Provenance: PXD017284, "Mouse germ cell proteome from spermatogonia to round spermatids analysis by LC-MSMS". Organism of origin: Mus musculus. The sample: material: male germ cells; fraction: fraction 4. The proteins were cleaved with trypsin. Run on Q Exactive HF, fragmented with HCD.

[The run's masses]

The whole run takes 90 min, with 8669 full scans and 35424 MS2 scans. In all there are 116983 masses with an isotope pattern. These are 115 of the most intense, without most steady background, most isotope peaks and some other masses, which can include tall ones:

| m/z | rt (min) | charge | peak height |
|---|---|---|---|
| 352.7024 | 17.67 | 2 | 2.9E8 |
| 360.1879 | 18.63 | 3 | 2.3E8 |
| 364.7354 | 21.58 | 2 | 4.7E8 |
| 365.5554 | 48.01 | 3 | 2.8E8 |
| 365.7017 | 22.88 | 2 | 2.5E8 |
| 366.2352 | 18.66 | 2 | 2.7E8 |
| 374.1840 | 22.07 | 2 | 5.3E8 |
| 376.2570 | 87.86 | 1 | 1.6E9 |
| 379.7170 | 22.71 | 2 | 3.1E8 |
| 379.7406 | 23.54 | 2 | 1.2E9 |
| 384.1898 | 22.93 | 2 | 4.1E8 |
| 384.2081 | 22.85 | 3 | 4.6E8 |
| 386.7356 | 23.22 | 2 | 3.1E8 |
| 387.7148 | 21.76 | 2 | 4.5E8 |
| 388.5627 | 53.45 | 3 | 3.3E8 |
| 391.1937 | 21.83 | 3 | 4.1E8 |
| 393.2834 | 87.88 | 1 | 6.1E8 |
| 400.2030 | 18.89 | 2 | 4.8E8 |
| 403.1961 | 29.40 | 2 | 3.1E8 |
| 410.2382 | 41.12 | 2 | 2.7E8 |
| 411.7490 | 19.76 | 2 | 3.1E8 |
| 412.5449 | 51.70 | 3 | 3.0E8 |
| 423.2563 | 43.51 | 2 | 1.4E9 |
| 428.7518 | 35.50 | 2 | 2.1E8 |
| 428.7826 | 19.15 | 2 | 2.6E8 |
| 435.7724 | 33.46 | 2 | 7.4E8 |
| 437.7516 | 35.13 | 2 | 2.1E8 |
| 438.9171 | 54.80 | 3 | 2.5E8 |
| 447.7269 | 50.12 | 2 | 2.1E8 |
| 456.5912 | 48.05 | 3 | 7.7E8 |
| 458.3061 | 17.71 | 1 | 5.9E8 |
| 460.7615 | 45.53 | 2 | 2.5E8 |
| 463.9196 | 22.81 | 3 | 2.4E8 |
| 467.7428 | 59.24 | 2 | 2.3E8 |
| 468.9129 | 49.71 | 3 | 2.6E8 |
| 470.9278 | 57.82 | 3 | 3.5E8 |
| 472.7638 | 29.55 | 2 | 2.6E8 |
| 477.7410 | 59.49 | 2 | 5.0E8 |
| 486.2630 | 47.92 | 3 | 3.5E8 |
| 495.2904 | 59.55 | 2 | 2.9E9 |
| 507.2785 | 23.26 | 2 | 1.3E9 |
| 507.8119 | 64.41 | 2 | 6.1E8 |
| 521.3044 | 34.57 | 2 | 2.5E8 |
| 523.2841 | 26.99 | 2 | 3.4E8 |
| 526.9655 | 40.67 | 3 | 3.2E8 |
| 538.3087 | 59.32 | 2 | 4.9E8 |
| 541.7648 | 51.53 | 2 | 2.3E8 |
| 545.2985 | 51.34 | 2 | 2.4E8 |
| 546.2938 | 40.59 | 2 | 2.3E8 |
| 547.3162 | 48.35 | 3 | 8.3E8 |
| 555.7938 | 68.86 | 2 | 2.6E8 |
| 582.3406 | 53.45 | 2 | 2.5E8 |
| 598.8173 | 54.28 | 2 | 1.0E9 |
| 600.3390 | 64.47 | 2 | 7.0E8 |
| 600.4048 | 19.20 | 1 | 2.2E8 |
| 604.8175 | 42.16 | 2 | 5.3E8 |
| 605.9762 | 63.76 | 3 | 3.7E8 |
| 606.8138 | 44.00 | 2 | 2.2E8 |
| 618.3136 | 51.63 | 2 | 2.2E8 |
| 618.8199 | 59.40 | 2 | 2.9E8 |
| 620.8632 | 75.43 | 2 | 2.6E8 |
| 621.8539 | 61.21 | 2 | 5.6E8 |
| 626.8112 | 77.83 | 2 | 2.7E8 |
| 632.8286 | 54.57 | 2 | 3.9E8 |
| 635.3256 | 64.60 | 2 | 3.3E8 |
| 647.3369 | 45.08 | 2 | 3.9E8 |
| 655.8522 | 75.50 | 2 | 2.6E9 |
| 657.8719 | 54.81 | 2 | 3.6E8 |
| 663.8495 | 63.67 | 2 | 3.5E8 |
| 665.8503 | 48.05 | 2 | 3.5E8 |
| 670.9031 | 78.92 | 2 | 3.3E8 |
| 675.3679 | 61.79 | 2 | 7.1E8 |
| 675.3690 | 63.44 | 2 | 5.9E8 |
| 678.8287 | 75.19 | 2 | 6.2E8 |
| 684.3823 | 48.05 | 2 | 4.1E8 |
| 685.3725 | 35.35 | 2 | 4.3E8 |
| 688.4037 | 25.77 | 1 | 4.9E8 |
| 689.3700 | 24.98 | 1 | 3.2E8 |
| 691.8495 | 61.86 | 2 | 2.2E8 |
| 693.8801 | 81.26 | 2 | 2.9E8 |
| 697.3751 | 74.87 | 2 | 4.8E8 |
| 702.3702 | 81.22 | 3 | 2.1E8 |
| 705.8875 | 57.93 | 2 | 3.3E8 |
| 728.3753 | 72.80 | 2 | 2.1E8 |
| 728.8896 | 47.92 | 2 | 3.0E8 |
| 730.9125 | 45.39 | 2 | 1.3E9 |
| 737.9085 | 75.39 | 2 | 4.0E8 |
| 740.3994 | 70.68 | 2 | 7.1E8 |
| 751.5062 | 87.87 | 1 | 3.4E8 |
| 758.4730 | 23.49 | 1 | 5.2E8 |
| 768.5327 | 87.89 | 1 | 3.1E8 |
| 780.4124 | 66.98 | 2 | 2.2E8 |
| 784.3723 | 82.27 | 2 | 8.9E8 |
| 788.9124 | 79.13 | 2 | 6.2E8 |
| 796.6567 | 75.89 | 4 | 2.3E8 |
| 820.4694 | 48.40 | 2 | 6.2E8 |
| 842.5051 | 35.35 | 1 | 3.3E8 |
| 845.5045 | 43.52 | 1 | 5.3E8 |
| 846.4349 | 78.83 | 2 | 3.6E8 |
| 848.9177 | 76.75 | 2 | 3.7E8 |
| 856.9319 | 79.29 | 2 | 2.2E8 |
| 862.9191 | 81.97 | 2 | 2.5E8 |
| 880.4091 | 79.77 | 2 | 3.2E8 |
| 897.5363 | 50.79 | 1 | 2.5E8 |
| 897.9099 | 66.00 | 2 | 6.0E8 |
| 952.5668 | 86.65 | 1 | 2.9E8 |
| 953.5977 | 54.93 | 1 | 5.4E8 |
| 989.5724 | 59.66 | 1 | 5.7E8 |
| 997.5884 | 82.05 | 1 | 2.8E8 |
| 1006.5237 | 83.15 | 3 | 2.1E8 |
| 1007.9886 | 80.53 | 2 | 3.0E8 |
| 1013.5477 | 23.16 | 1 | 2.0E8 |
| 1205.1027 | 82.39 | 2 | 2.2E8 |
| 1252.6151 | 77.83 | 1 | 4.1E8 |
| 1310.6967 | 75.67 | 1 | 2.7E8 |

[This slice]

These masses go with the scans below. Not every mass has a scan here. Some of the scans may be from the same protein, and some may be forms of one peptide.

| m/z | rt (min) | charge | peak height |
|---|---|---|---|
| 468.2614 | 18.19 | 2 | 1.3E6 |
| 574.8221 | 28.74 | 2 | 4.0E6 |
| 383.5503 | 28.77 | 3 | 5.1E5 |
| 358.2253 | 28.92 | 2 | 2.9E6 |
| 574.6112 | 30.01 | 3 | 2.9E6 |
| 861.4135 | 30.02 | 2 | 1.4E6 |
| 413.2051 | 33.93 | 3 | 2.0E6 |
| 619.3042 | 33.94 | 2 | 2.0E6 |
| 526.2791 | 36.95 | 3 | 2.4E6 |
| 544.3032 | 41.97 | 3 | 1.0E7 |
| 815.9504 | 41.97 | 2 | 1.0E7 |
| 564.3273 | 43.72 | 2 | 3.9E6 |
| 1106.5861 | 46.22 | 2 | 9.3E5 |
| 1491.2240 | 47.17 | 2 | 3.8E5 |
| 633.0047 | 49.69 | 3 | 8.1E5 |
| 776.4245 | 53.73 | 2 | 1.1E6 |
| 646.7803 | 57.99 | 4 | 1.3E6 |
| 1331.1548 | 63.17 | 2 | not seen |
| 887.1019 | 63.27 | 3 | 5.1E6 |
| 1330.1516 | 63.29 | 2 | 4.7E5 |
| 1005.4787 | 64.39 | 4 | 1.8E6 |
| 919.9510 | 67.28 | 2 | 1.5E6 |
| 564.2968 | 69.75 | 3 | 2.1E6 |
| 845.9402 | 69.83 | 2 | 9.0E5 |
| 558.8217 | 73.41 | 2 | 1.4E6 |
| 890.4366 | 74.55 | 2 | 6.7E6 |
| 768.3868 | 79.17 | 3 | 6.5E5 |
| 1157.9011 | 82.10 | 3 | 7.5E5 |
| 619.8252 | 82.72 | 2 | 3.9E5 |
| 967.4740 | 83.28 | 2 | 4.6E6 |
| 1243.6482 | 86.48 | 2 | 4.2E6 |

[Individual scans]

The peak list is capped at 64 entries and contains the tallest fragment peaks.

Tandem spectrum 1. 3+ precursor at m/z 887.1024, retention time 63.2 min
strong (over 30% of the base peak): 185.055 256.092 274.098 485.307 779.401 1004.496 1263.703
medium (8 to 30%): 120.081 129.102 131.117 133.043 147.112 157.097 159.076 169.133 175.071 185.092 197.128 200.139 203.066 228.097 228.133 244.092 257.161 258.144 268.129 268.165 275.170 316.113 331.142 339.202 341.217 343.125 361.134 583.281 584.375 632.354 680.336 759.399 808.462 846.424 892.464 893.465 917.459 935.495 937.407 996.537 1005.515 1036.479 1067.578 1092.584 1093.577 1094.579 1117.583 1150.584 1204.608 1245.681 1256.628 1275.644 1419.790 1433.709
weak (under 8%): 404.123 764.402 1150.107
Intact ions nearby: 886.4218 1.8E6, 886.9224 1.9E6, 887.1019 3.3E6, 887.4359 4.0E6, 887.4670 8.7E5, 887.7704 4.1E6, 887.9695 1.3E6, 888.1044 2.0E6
Annotated peaks: 147.11 [y(1)]; 275.17 [y(2)]; 485.31 [y(4)]; 584.38 [y(5)]; 808.46 [y(7)]; 996.54 [y(9)]; 1067.58 [y(10)]; 1263.70 [y(12)]; 632.35 [y(12)^2+]; 1419.79 [y(14)]; 203.07 [b(2)]; 361.13 [b(4)]; 129.10 [y(1)-H2O]; 257.16 [y(2)-H2O]; 258.14 [y(2)-NH3]; 1245.68 [y(12)-H2O]; 185.06 [b(2)-H2O]; 256.09 [b(3)-H2O]; 343.13 [b(4)-H2O]; 175.07 [a(2)]; 157.10 [internal-GV]; 159.08 [internal-SA]; 169.13 [internal-VP-CO]; 185.09 [internal-SP]; 197.13 [internal-VP]; 268.17 [internal-PVA]; 331.14 [internal-C[Carbamidomethyl]LG]; 339.20 [internal-PIQ]; 120.08 [Imm-F]; 133.04 [Imm-C(cam)]
Top hit: DSASPSTSSFC[Carbamidomethyl]LGVPVATSSHVPIQK
Probability: 90%
From: Cullin-4B (Cul4b, A2A432)

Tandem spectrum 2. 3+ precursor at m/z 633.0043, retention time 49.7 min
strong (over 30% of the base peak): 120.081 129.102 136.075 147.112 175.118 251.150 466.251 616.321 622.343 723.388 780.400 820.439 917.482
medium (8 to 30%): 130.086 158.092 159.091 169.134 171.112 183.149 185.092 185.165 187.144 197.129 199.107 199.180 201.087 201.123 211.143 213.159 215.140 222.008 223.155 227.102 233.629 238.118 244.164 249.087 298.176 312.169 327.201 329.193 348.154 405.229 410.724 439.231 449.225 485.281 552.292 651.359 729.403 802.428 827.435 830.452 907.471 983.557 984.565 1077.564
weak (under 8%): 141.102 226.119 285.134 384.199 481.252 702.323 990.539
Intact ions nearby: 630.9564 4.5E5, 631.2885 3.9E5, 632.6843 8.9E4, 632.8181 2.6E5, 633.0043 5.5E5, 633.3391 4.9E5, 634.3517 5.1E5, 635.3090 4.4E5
Annotated peaks: 175.12 [y(1)]; 466.25 [y(4)]; 233.63 [y(4)^2+]; 622.34 [y(6)]; 723.39 [y(7)]; 820.44 [y(8)]; 410.72 [y(8)^2+]; 907.47 [y(9)]; 552.29 [b(5)]; 651.36 [b(6)]; 780.40 [b(7)]; 439.23 [b(8)^2+]; 990.54 [b(9)]; 1077.56 [b(10)]; 158.09 [y(1)-NH3]; 449.23 [y(4)-NH3]; 802.43 [y(8)-H2O]; 141.10 [a(2)]; 169.13 [internal-PV-CO]; 171.11 [internal-PT-CO]; 183.15 [internal-PL-CO]; 185.09 [internal-SP]; 197.13 [internal-PV]; 199.11 [internal-PT]; 201.12 [internal-LS]; 211.14 [internal-PL]; 227.10 [internal-EP]; 285.13 [internal-HF]; 298.18 [internal-PLS]; 384.20 [internal-VHF]; 481.25 [internal-PVHF]; 120.08 [Imm-F]
Top hit: APVHFVEPLSPTGVPGHR
Probability: 99%
From: Calmodulin-regulated spectrin-associated protein 1 (Camsap1, A2AHC3)

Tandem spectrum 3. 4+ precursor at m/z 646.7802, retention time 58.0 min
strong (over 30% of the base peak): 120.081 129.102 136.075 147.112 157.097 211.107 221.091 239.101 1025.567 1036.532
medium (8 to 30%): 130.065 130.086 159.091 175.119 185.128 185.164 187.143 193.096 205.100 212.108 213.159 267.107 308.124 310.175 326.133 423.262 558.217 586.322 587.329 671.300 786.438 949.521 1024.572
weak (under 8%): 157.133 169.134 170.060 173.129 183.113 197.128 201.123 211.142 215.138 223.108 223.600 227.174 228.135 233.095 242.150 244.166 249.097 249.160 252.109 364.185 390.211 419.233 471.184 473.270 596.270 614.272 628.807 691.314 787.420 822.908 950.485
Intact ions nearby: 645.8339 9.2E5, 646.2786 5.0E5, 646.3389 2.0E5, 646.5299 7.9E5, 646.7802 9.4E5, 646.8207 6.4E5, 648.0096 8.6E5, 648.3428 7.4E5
Annotated peaks: no assignments
Top hit: unknown

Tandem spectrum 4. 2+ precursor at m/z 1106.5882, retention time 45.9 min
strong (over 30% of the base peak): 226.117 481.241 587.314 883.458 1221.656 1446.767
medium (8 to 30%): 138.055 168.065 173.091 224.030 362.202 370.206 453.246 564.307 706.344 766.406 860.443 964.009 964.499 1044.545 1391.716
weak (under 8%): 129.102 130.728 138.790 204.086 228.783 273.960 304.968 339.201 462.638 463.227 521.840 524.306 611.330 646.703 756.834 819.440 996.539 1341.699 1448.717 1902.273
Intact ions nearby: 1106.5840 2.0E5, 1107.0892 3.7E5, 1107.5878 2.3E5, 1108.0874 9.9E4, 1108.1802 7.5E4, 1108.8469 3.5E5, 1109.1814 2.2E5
Annotated peaks: 362.20 [y(3)]; 587.31 [y(5)]; 883.46 [y(8)]; 996.54 [y(9)]; 1221.66 [y(11)]; 611.33 [y(11)^2+]; 1446.77 [y(13)]; 964.01 [y(18)^2+]; 173.09 [b(2)]; 766.41 [b(8)]; 129.10 [y(1)-H2O]; 226.12 [internal-PQ]; 339.20 [internal-PQL]; 481.24 [internal-PTGPQ]
Top hit: TALPTGPQPQPQLPAQPQSQK
Probability: 90%
From: KH homology domain-containing protein 4 (Khdc4, Q3TCX3)

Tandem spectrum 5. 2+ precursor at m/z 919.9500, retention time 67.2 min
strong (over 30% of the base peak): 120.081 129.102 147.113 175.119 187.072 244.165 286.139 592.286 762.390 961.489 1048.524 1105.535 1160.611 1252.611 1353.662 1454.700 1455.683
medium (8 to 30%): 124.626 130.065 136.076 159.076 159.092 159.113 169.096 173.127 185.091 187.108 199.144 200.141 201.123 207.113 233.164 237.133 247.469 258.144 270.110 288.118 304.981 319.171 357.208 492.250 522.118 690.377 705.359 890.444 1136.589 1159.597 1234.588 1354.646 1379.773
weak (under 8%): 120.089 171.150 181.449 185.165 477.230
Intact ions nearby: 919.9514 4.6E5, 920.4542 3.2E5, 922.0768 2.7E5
Annotated peaks: 175.12 [y(1)]; 319.17 [y(3)]; 592.29 [y(5)]; 705.36 [y(6)]; 762.39 [y(7)]; 890.44 [y(8)]; 961.49 [y(9)]; 1048.52 [y(10)]; 1105.54 [y(11)]; 1252.61 [y(12)]; 1353.66 [y(13)]; 1454.70 [y(14)]; 187.07 [b(2)]; 286.14 [b(3)]; 1234.59 [y(12)-H2O]; 159.08 [a(2)]; 258.14 [a(3)]; 171.15 [internal-VV-CO]; 173.13 [internal-VT-CO]; 199.14 [internal-VV]; 201.12 [internal-VT]; 120.08 [Imm-F]; 159.09 [Imm-W]
Top hit: GEVVTTFGSAQGLSWSGR
Probability: 99%
From: DNA polymerase alpha subunit B (Pola2, P33611)

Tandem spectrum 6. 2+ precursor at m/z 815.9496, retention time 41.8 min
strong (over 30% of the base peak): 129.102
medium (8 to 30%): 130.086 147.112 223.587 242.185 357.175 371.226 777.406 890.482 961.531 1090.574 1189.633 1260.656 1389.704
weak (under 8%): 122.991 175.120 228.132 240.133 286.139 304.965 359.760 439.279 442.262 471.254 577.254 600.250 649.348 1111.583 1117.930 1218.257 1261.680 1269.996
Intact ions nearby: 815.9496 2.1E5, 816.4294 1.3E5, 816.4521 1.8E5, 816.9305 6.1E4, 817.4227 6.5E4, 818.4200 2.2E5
Annotated peaks: 147.11 [y(1)]; 649.35 [y(6)]; 777.41 [y(7)]; 890.48 [y(8)]; 961.53 [y(9)]; 1090.57 [y(10)]; 1189.63 [y(11)]; 1260.66 [y(12)]; 1389.70 [y(13)]; 242.19 [b(2)]; 371.23 [b(3)]; 442.26 [b(4)]; 129.10 [y(1)-H2O]; 130.09 [y(1)-NH3]
Top hit: LKEAVEAIQNSTSIK
Probability: 99%
From: Cullin-4B (Cul4b, A2A432)

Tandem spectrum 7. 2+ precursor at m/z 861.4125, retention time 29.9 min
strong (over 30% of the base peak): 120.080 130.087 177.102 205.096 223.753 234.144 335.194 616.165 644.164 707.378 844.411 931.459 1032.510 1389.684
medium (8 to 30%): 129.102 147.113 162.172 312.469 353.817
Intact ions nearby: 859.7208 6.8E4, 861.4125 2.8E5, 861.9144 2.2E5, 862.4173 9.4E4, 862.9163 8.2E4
Annotated peaks: 147.11 [y(1)]; 234.14 [y(2)]; 335.19 [y(3)]; 707.38 [y(7)]; 931.46 [y(9)]; 1032.51 [y(10)]; 1389.68 [y(14)]; 205.10 [b(2)]; 129.10 [y(1)-H2O]; 130.09 [y(1)-NH3]; 177.10 [a(2)]; 120.08 [Imm-F]
Top hit: GFQGTAQTSHGALMTSK
Probability: 99%
From: Terminal nucleotidyltransferase 4B (Tent4b, Q68ED3)

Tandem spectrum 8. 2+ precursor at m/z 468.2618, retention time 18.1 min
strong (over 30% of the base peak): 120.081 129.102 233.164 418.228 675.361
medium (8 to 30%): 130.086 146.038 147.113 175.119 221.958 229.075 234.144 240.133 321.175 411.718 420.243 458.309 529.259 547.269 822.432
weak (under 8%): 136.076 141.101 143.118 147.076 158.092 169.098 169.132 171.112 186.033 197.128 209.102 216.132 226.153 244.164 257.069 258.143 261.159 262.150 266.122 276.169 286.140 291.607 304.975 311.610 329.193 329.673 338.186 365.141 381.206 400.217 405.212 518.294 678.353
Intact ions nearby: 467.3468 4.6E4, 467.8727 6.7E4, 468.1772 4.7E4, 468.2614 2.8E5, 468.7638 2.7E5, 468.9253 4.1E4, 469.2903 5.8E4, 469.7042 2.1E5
Annotated peaks: 147.11 [y(1)]; 234.14 [y(2)]; 321.18 [y(3)]; 418.23 [y(4)]; 547.27 [y(5)]; 675.36 [y(6)]; 338.19 [y(6)^2+]; 822.43 [y(7)]; 411.72 [y(7)^2+]; 261.16 [b(2)]; 518.29 [b(4)]; 129.10 [y(1)-H2O]; 130.09 [y(1)-NH3]; 216.13 [y(2)-H2O]; 400.22 [y(4)-H2O]; 529.26 [y(5)-H2O]; 329.67 [y(6)-NH3^2+]; 233.16 [a(2)]; 240.13 [internal-KE-H2O]; 258.14 [internal-KE]; 276.17 [internal-FK]; 405.21 [internal-FKE]; 120.08 [Imm-F]
Top hit: LFKEPSSK
Probability: 99%
From: Calmodulin-regulated spectrin-associated protein 1 (Camsap1, A2AHC3)

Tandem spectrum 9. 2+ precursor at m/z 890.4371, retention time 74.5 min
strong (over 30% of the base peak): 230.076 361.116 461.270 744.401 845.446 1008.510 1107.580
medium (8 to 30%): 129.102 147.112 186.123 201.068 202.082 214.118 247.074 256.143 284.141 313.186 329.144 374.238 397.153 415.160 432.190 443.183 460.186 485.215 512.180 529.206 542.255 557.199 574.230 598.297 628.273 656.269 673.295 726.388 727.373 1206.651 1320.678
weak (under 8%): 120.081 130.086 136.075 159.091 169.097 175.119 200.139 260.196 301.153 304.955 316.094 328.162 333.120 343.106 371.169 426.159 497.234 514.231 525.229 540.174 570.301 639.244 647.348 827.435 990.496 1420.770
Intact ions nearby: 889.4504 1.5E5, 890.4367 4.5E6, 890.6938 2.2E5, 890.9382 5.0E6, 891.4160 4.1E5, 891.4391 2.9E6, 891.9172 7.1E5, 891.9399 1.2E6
Annotated peaks: 147.11 [y(1)]; 260.20 [y(2)]; 374.24 [y(3)]; 461.27 [y(4)]; 647.35 [y(5)]; 744.40 [y(6)]; 845.45 [y(7)]; 1008.51 [y(8)]; 1107.58 [y(9)]; 1206.65 [y(10)]; 1320.68 [y(11)]; 247.07 [b(2)]; 361.12 [b(3)]; 460.19 [b(4)]; 574.23 [b(5)]; 673.30 [b(6)]; 129.10 [y(1)-H2O]; 130.09 [y(1)-NH3]; 726.39 [y(6)-H2O]; 727.37 [y(6)-NH3]; 827.44 [y(7)-H2O]; 990.50 [y(8)-H2O]; 343.11 [b(3)-H2O]; 557.20 [b(5)-NH3]; 656.27 [b(6)-NH3]; 333.12 [a(3)]; 432.19 [a(4)]; 186.12 [internal-NV-CO]; 202.08 [internal-SN]; 214.12 [internal-NV]; 230.08 [internal-N[Deamidated]N]; 313.19 [internal-VNV]; 328.16 [internal-NVN]; 329.14 [internal-N[Deamidated]NV]; 371.17 [internal-PWS]; 485.22 [internal-PWSN]; 598.30 [internal-PWSNL]; 136.08 [Imm-Y]; 159.09 [Imm-W]
Top hit: MN[Deamidated]NVNVVYTPWSNLK
Probability: 98%
From: Coiled-coil domain-containing protein 25 (Ccdc25, Q78PG9)

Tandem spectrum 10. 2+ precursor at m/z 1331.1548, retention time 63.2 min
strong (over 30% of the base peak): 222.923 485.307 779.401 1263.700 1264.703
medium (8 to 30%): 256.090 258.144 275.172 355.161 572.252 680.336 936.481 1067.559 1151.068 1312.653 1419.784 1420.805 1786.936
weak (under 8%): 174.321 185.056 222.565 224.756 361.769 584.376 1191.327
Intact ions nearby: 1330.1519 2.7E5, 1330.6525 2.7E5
Annotated peaks: 275.17 [y(2)]; 485.31 [y(4)]; 584.38 [y(5)]; 1263.70 [y(12)]; 1419.78 [y(14)]; 258.14 [y(2)-NH3]; 185.06 [b(2)-H2O]; 256.09 [b(3)-H2O]; 1264.70 [y(12) isotope]
Top hit: DSASPSTSSFC[Carbamidomethyl]LGVPVATSSHVPIQK as its M+2 isotope
Probability: 60%
From: Cullin-4B (Cul4b, A2A432), if the peptide is right

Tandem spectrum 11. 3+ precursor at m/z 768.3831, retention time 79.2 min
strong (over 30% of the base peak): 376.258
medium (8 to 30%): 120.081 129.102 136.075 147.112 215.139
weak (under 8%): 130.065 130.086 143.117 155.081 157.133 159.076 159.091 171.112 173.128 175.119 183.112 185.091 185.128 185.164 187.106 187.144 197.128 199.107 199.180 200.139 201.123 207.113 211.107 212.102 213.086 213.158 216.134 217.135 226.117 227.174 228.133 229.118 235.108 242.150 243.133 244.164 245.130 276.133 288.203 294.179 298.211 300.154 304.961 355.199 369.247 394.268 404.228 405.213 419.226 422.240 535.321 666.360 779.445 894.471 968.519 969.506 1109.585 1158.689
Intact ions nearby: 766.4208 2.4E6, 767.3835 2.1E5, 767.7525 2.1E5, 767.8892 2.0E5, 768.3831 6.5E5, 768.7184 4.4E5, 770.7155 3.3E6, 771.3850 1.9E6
Annotated peaks: 147.11 [y(1)]; 294.18 [y(2)]; 422.24 [y(3)]; 535.32 [y(4)]; 666.36 [y(5)]; 779.45 [y(6)]; 894.47 [y(7)]; 243.13 [b(2)]; 300.15 [b(3)]; 129.10 [y(1)-H2O]; 130.09 [y(1)-NH3]; 404.23 [y(3)-H2O]; 405.21 [y(3)-NH3]; 215.14 [a(2)]; 120.08 [Imm-F]
Top hit: LEGMFKDMELSKDIMIQFK
Probability: 99%
From: Cullin-4B (Cul4b, A2A432)

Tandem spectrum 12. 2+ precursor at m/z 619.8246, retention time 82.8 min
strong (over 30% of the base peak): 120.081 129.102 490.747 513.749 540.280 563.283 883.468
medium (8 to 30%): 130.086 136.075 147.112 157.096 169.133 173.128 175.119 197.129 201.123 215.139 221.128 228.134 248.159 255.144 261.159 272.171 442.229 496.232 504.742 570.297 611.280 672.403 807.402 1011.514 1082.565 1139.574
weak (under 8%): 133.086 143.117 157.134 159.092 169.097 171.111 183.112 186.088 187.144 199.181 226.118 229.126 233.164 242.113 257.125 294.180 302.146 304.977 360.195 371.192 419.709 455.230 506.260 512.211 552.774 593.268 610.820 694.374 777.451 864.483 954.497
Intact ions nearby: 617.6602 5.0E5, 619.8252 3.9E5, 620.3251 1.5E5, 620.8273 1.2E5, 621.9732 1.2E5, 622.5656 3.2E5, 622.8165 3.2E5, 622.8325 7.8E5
Annotated peaks: 175.12 [y(1)]; 954.50 [y(9)]; 1011.51 [y(10)]; 506.26 [y(10)^2+]; 1082.57 [y(11)]; 1139.57 [y(12)]; 570.30 [y(12)^2+]; 157.10 [b(2)]; 228.13 [b(3)]; 129.10 [a(2)]; 610.82 [parent-H2O^2+]
Top hit: VGAGPEGQSPALR
Probability: 65%
From: Ras and Rab interactor-like protein (Rinl, Q80UW3), if the peptide is right

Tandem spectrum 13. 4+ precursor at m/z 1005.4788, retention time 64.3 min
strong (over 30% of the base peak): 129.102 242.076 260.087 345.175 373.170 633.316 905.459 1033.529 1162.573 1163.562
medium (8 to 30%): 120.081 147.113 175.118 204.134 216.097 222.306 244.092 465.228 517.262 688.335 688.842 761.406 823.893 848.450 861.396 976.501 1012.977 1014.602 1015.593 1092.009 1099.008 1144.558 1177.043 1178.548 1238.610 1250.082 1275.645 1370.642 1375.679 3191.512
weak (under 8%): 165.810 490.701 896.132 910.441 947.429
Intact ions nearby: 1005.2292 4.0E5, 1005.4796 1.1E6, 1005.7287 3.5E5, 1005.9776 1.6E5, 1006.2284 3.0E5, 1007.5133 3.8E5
Annotated peaks: 147.11 [y(1)]; 204.13 [y(2)]; 465.23 [y(5)]; 633.32 [y(7)]; 761.41 [y(8)]; 848.45 [y(9)]; 905.46 [y(10)]; 976.50 [y(11)]; 1033.53 [y(12)]; 517.26 [y(12)^2+]; 345.18 [y(12)^3+]; 1162.57 [y(13)]; 1275.65 [y(14)]; 823.89 [y(17)^2+]; 1012.98 [y(21)^2+]; 1092.01 [y(23)^2+]; 260.09 [b(3)]; 373.17 [b(4)]; 1238.61 [b(12)]; 1375.68 [b(13)]; 688.34 [b(13)^2+]; 861.40 [b(16)^2+]; 1099.01 [b(21)^2+]; 1250.08 [b(24)^2+]; 129.10 [y(1)-H2O]; 1144.56 [y(13)-H2O]; 242.08 [b(3)-H2O]; 1177.04 [b(23)-H2O^2+]; 216.10 [internal-TN]; 244.09 [internal-NE]; 120.08 [Imm-F]; 688.84 [b(13)^2+ isotope]
Top hit: DSGLLGYQHGPIHMTNLGTGFSSQNEIEGAGSKPASSSGK as its M+2 isotope
Probability: 99%
From: KH homology domain-containing protein 4 (Khdc4, Q3TCX3)

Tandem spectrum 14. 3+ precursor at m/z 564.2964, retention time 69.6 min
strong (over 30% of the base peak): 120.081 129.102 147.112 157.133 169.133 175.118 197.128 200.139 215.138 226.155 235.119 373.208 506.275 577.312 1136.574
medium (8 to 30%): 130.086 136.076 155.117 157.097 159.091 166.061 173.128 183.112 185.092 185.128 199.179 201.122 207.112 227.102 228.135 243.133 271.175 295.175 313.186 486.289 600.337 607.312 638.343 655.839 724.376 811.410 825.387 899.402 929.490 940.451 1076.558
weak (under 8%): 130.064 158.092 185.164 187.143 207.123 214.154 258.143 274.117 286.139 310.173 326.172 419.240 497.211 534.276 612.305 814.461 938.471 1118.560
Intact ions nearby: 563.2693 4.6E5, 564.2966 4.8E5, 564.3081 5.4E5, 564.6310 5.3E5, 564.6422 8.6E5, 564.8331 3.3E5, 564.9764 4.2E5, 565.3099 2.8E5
Annotated peaks: 175.12 [y(1)]; 419.24 [y(3)]; 506.28 [y(4)]; 577.31 [y(5)]; 724.38 [y(6)]; 811.41 [y(7)]; 940.45 [y(8)]; 1136.57 [y(10)]; 243.13 [b(2)]; 158.09 [y(1)-NH3]; 271.18 [y(2)-NH3]; 1118.56 [y(10)-H2O]; 215.14 [a(2)]; 295.18 [internal-SPK-H2O]; 313.19 [internal-SPK]; 326.17 [internal-PVE]; 120.08 [Imm-F]
Top hit: LESPKPVESFASMLR
Probability: 99%
From: Small ribosomal subunit protein bS1m (Mrps28, Q9CY16)
Likely also present: ALPVPHFDTINLPEK, charge 3, m/z 564.31; its peaks: 147.11 [y(1)]; 185.13 [b(2)]; 373.21 [y(3)]; 486.29 [y(4)]; 600.34 [y(5)]; 814.46 [y(7)]; 929.49 [y(8)]; 1076.56 [y(9)]

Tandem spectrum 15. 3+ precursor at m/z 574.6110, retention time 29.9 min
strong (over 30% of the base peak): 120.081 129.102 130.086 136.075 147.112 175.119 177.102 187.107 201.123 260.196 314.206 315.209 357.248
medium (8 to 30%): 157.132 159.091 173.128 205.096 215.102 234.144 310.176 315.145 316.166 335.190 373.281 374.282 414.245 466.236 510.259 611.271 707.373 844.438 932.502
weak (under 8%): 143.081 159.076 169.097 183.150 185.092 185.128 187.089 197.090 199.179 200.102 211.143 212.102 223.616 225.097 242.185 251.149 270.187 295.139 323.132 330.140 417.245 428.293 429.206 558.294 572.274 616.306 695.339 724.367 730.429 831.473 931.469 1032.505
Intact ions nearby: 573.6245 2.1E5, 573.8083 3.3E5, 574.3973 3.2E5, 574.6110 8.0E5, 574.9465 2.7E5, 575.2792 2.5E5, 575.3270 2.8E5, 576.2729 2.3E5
The same neutral mass as scan 7, at another charge and at about the same time. Shared peaks include scan 7's b(2), y(1), y(2), y(3), y(7), y(9) and y(10).
Annotated peaks: 147.11 [y(1)]; 234.14 [y(2)]; 335.19 [y(3)]; 466.24 [y(4)]; 707.37 [y(7)]; 844.44 [y(8)]; 931.47 [y(9)]; 1032.51 [y(10)]; 616.31 [y(12)^2+]; 695.34 [y(14)^2+]; 205.10 [b(2)]; 129.10 [y(1)-H2O]; 130.09 [y(1)-NH3]; 187.09 [b(2)-H2O]; 315.15 [b(3)-H2O]; 177.10 [a(2)]; 316.17 [internal-ALM]; 120.08 [Imm-F]
Top hit: GFQGTAQTSHGALMTSK
Probability: 99%
From: Terminal nucleotidyltransferase 4B (Tent4b, Q68ED3)

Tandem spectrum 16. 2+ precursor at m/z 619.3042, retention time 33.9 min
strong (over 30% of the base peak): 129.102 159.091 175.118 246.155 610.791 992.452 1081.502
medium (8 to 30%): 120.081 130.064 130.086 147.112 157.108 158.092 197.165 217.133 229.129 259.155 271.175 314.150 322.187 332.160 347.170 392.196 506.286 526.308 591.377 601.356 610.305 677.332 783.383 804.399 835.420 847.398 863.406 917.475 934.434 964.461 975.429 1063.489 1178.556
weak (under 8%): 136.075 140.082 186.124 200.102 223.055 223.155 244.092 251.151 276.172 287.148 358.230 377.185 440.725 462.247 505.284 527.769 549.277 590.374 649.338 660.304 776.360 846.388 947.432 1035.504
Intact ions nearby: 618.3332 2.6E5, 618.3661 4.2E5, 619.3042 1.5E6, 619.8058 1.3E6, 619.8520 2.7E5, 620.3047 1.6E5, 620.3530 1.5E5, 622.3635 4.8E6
Annotated peaks: 175.12 [y(1)]; 246.16 [y(2)]; 776.36 [y(6)]; 847.40 [y(7)]; 934.43 [y(8)]; 1081.50 [y(9)]; 462.25 [b(4)]; 549.28 [b(5)]; 677.33 [b(6)]; 863.41 [b(7)]; 992.45 [b(8)]; 1063.49 [b(9)]; 157.11 [y(1)-H2O]; 158.09 [y(1)-NH3]; 229.13 [y(2)-NH3]; 287.15 [b(2)-NH3]; 660.30 [b(6)-NH3]; 846.39 [b(7)-NH3]; 975.43 [b(8)-NH3]; 649.34 [a(6)]; 835.42 [a(7)]; 964.46 [a(8)]; 610.31 [parent-H2O^2+]; 610.79 [parent-NH3^2+]; 120.08 [Imm-F]; 159.09 [Imm-W]
Top hit: RFSASQWEAR
Probability: 99%
From: Ribosomal biogenesis protein LAS1L (Las1l, A2BE28)
Likely also present: LAHLYDTLHR, charge 2, m/z 619.83; its peaks: 322.19 [b(3)]; 526.31 [y(4)]; 804.40 [y(6)]; 917.48 [y(7)]

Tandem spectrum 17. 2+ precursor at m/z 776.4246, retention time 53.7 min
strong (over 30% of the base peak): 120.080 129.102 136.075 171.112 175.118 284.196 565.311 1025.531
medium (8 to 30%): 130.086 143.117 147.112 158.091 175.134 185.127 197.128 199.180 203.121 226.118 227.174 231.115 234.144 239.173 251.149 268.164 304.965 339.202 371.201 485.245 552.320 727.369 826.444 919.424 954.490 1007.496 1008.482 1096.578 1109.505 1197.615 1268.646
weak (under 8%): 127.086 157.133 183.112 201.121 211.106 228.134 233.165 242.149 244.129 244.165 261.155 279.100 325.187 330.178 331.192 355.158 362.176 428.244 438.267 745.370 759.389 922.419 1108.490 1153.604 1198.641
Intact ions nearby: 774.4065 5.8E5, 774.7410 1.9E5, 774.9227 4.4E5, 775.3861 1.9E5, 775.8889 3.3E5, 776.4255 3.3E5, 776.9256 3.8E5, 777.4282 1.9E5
Annotated peaks: 147.11 [y(1)]; 234.14 [y(2)]; 371.20 [y(3)]; 485.25 [y(4)]; 727.37 [y(6)]; 826.44 [y(7)]; 954.49 [y(8)]; 1025.53 [y(9)]; 1096.58 [y(10)]; 1197.62 [y(11)]; 1268.65 [y(12)]; 171.11 [b(2)]; 284.20 [b(3)]; 129.10 [y(1)-H2O]; 130.09 [y(1)-NH3]; 438.27 [b(5)-H2O]; 143.12 [a(2)]; 226.12 [internal-ATA-H2O]; 244.13 [internal-ATA]
Top hit: VALATAAQVLENHSK
Probability: 99%
From: TBC1 domain family, member 22B (Tbc1d22b, Q80VE5)

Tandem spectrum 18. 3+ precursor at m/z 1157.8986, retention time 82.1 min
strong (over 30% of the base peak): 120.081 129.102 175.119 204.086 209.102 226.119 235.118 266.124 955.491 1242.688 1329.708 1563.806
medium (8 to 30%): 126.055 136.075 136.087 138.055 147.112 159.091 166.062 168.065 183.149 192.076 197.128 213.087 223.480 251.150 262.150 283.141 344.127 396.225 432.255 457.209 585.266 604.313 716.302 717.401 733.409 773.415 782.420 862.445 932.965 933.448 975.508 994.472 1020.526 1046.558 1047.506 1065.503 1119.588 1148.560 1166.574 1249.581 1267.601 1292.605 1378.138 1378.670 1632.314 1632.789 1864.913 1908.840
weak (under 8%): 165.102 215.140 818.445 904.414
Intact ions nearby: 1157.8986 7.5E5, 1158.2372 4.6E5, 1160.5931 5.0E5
Annotated peaks: 175.12 [y(1)]; 262.15 [y(2)]; 432.26 [y(4)]; 733.41 [y(7)]; 862.45 [y(8)]; 1046.56 [y(10)]; 1242.69 [y(12)]; 1329.71 [y(13)]; 1563.81 [y(15)]; 782.42 [y(15)^2+]; 1864.91 [y(18)]; 932.97 [y(18)^2+]; 209.10 [b(2)]; 266.12 [b(3)]; 604.31 [b(6)]; 717.40 [b(7)]; 818.45 [b(8)]; 1020.53 [b(10)]; 1119.59 [b(11)]; 773.42 [y(15)-H2O^2+]; 994.47 [b(20)-NH3^2+]; 197.13 [internal-PV]; 215.14 [internal-LT]; 226.12 [internal-PQ]; 235.12 [internal-PH]; 283.14 [internal-GPQ]; 396.23 [internal-GPQL]
Top hit: AHGPQLLTAMVSGLDDGDEPHSPVALEAMVGLSR as its M+1 isotope
Probability: 98%
From: Maestro heat-like repeat-containing protein family member 1 (Mroh1, E0CZ22)

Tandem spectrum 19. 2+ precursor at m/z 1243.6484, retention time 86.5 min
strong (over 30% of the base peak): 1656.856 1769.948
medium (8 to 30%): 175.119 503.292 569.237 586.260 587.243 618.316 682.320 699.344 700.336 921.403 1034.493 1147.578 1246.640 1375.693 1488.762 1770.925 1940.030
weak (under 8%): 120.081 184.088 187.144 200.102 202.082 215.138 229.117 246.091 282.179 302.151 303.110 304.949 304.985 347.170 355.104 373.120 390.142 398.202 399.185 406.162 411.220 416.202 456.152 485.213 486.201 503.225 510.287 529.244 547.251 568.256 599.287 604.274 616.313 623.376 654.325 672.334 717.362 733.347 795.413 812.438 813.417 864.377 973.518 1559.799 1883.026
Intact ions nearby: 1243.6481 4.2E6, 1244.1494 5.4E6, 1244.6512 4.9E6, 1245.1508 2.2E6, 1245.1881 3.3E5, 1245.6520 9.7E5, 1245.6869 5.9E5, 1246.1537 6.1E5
Annotated peaks: 175.12 [y(1)]; 503.29 [y(4)]; 618.32 [y(5)]; 733.35 [y(6)]; 864.38 [y(7)]; 921.40 [y(8)]; 1034.49 [y(9)]; 1147.58 [y(10)]; 1246.64 [y(11)]; 1375.69 [y(12)]; 1488.76 [y(13)]; 1559.80 [y(14)]; 1656.86 [y(15)]; 1769.95 [y(16)]; 1883.03 [y(17)]; 1940.03 [y(18)]; 215.14 [b(2)]; 547.25 [b(5)]; 604.27 [b(6)]; 717.36 [b(7)]; 398.20 [b(4)-H2O]; 399.19 [b(4)-NH3]; 529.24 [b(5)-H2O]; 586.26 [b(6)-H2O]; 587.24 [b(6)-NH3]; 699.34 [b(7)-H2O]; 700.34 [b(7)-NH3]; 812.44 [b(8)-H2O]; 813.42 [b(8)-NH3]; 187.14 [a(2)]; 202.08 [internal-SN]; 229.12 [internal-EV]; 246.09 [internal-NM]; 282.18 [internal-LPA]; 302.15 [internal-MGI]; 303.11 [internal-NMG]; 390.14 [internal-SNMG]; 411.22 [internal-PALE]; 510.29 [internal-PALEV]; 623.38 [internal-PALEVI]
Top hit: TLSNMGILPALEVILGMDDTQVR
Probability: 99%
From: Serine/threonine-protein phosphatase 4 regulatory subunit 3A (Ppp4r3a, Q6P2K6)

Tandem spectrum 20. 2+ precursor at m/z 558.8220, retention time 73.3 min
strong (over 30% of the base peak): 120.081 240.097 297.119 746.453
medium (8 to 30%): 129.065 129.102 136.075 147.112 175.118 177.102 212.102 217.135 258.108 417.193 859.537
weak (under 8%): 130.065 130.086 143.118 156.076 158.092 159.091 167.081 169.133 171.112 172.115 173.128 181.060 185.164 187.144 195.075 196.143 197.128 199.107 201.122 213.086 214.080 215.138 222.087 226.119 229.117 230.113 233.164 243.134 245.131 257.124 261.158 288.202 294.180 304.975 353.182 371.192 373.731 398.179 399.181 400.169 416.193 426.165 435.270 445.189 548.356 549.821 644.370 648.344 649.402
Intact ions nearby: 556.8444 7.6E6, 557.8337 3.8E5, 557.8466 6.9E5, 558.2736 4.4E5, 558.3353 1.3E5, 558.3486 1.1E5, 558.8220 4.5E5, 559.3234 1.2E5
Annotated peaks: 175.12 [y(1)]; 288.20 [y(2)]; 435.27 [y(3)]; 548.36 [y(4)]; 649.40 [y(5)]; 746.45 [y(6)]; 373.73 [y(6)^2+]; 859.54 [y(7)]; 258.11 [b(2)]; 371.19 [b(3)]; 158.09 [y(1)-NH3]; 240.10 [b(2)-H2O]; 353.18 [b(3)-H2O]; 230.11 [a(2)]; 549.82 [parent-H2O^2+]; 171.11 [internal-PT-CO]; 187.14 [internal-TL-CO]; 197.13 [internal-TL-H2O]; 199.11 [internal-PT]; 215.14 [internal-TL]; 233.16 [internal-LF-CO]; 243.13 [internal-EL]; 261.16 [internal-LF]; 120.08 [Imm-F]
Top hit: QELPTLFLR
Probability: 99%
From: Uncharacterized protein (2310061I04Rik, Q3UM69)

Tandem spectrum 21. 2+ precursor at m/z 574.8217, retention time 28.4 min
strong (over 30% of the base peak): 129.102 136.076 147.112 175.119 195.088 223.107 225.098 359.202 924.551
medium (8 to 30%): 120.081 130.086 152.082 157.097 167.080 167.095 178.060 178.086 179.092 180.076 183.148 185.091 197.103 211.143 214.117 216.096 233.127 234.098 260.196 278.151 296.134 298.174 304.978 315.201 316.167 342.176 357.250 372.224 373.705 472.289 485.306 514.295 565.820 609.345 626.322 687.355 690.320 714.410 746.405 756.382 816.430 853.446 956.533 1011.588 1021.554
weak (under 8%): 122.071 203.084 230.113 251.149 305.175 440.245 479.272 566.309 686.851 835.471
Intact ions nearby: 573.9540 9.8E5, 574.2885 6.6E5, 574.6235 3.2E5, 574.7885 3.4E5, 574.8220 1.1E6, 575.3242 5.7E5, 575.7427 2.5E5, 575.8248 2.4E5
Annotated peaks: 147.11 [y(1)]; 315.20 [y(3)]; 372.22 [y(4)]; 485.31 [y(5)]; 714.41 [y(7)]; 924.55 [y(9)]; 1011.59 [y(10)]; 225.10 [b(2)]; 129.10 [y(1)-H2O]; 130.09 [y(1)-NH3]; 298.17 [y(3)-NH3]; 816.43 [b(8)-H2O]; 197.10 [a(2)]; 565.82 [parent-H2O^2+]; 566.31 [parent-NH3^2+]
Top hit: HSPLTQLGPAK
Probability: 99%
From: Small ribosomal subunit protein bS1m (Mrps28, Q9CY16)

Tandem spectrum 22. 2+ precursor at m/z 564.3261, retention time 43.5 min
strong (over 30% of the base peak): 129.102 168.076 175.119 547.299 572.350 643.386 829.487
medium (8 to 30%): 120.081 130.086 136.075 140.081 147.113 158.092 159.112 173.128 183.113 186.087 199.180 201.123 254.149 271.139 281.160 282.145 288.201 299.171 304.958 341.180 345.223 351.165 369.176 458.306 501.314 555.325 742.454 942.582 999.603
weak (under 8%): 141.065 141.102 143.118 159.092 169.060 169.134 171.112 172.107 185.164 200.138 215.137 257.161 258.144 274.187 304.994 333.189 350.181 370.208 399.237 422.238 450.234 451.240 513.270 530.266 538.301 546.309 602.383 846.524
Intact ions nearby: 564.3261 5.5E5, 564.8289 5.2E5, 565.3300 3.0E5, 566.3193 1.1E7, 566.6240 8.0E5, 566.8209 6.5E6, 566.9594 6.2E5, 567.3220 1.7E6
Annotated peaks: 175.12 [y(1)]; 274.19 [y(2)]; 501.31 [y(4)]; 572.35 [y(5)]; 643.39 [y(6)]; 742.45 [y(7)]; 829.49 [y(8)]; 186.09 [b(2)]; 299.17 [b(3)]; 257.16 [y(2)-NH3]; 168.08 [b(2)-H2O]; 169.06 [b(2)-NH3]; 281.16 [b(3)-H2O]; 282.15 [b(3)-NH3]; 369.18 [b(4)-NH3]; 538.30 [b(6)-H2O]; 158.09 [a(2)]; 555.33 [parent-H2O^2+]; 143.12 [internal-GL-CO]; 171.11 [internal-GL]; 173.13 [internal-LS-CO]; 183.11 [internal-LS-H2O]; 201.12 [internal-LS]; 258.14 [internal-GLS]; 271.14 [internal-AAQ]; 370.21 [internal-VAAQ]
Top hit: QGLSVAAQVVR
Probability: 99%
From: DNA polymerase alpha subunit B (Pola2, P33611)

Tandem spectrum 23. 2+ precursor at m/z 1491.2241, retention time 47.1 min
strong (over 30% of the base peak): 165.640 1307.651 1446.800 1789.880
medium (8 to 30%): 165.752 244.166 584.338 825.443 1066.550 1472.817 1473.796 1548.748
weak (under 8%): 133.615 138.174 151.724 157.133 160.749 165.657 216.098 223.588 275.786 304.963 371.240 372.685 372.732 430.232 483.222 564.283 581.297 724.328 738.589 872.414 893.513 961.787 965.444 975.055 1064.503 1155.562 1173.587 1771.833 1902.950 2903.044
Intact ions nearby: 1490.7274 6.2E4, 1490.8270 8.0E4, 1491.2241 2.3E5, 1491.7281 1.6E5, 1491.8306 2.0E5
Annotated peaks: 244.17 [y(2)]; 584.34 [y(6)]; 825.44 [y(9)]; 1066.55 [y(12)]; 1307.65 [y(15)]; 1548.75 [y(18)]; 1789.88 [y(21)]; 1902.95 [y(22)]; 216.10 [b(2)]; 430.23 [b(4)]; 1771.83 [y(21)-H2O]; 872.41 [b(9)-H2O]; 1173.59 [b(12)-H2O]
Top hit: TNLTSQSSATSLPGSPGSPGSPGSPGSPGSVPK as its M+1 isotope
Probability: 90%
From: Serine/threonine-protein phosphatase 4 regulatory subunit 3A (Ppp4r3a, Q6P2K6)

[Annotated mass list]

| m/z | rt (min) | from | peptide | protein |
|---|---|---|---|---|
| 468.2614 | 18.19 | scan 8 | LFKEPSSK | Camsap1 |
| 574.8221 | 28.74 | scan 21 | HSPLTQLGPAK | Mrps28 |
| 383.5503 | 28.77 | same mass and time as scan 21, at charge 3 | HSPLTQLGPAK | Mrps28 |
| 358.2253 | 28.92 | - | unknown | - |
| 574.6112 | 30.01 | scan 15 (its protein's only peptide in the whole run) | GFQGTAQTSHGALMTSK | Tent4b (rests on one peptide) |
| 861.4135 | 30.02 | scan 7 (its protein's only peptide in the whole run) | GFQGTAQTSHGALMTSK | Tent4b (rests on one peptide) |
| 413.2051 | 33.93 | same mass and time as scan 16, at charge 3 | RFSASQWEAR | Las1l |
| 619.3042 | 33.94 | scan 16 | RFSASQWEAR | Las1l |
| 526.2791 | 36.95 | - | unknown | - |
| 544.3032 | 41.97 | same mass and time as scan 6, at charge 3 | LKEAVEAIQNSTSIK | Cul4b |
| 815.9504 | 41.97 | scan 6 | LKEAVEAIQNSTSIK | Cul4b |
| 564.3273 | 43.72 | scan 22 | QGLSVAAQVVR | Pola2 |
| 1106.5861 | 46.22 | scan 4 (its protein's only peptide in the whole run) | TALPTGPQPQPQLPAQPQSQK | Khdc4 (rests on one peptide) |
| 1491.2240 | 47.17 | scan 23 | TNLTSQSSATSLPGSPGSPGSPGSPGSPGSVPK as its M+1 isotope | Ppp4r3a |
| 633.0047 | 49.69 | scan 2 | APVHFVEPLSPTGVPGHR | Camsap1 |
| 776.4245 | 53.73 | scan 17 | VALATAAQVLENHSK | Tbc1d22b |
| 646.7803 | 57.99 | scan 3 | unknown | - |
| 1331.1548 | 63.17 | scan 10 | DSASPSTSSFC[Carbamidomethyl]LGVPVATSSHVPIQK as its M+2 isotope (uncertain) | Cul4b, if the peptide is right |
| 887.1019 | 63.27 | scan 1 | DSASPSTSSFC[Carbamidomethyl]LGVPVATSSHVPIQK | Cul4b |
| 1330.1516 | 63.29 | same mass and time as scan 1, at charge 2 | DSASPSTSSFC[Carbamidomethyl]LGVPVATSSHVPIQK | Cul4b |
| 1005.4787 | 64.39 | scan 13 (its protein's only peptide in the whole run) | DSGLLGYQHGPIHMTNLGTGFSSQNEIEGAGSKPASSSGK as its M+2 isotope | Khdc4 (rests on one peptide) |
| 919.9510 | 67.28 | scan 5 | GEVVTTFGSAQGLSWSGR | Pola2 |
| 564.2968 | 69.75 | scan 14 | LESPKPVESFASMLR | Mrps28 |
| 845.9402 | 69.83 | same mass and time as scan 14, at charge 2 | LESPKPVESFASMLR | Mrps28 |
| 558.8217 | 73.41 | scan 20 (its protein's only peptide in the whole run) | QELPTLFLR | Uncharacterized protein (Q3UM69) (rests on one peptide) |
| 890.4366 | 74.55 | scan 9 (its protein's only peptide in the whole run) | MN[Deamidated]NVNVVYTPWSNLK | Ccdc25 (rests on one peptide) |
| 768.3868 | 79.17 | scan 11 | LEGMFKDMELSKDIMIQFK | Cul4b |
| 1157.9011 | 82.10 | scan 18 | AHGPQLLTAMVSGLDDGDEPHSPVALEAMVGLSR as its M+1 isotope | Mroh1 |
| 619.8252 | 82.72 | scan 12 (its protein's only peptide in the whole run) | VGAGPEGQSPALR (uncertain) | Rinl, if the peptide is right (rests on one peptide) |
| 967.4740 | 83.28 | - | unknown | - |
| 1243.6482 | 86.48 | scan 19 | TLSNMGILPALEVILGMDDTQVR | Ppp4r3a |

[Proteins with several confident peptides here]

- Scans 1, 6 and 11: 3 peptides of Cullin-4B (Cul4b, A2A432). These scans cover residues 146-171, 277-291 and 702-720 of its 970 residues. Scan 10 may belong here too.
- Scans 2 and 8: 2 peptides of Calmodulin-regulated spectrin-associated protein 1 (Camsap1, A2AHC3). These scans cover residues 1060-1077 and 1446-1453 of its 1581 residues.
- Scans 4 and 13: 2 peptides of KH homology domain-containing protein 4 (Khdc4, Q3TCX3). These scans cover residues 439-459 and 471-510 of its 612 residues.
- Scans 5 and 22: 2 peptides of DNA polymerase alpha subunit B (Pola2, P33611). These scans cover residues 168-185 and 589-599 of its 600 residues.
- Scans 14 and 21: 2 peptides of Small ribosomal subunit protein bS1m (Mrps28, Q9CY16). These scans cover residues 70-95 of its 186 residues.
- Scans 19 and 23: 2 peptides of Serine/threonine-protein phosphatase 4 regulatory subunit 3A (Ppp4r3a, Q6P2K6). These scans cover residues 356-378 and 741-773 of its 820 residues.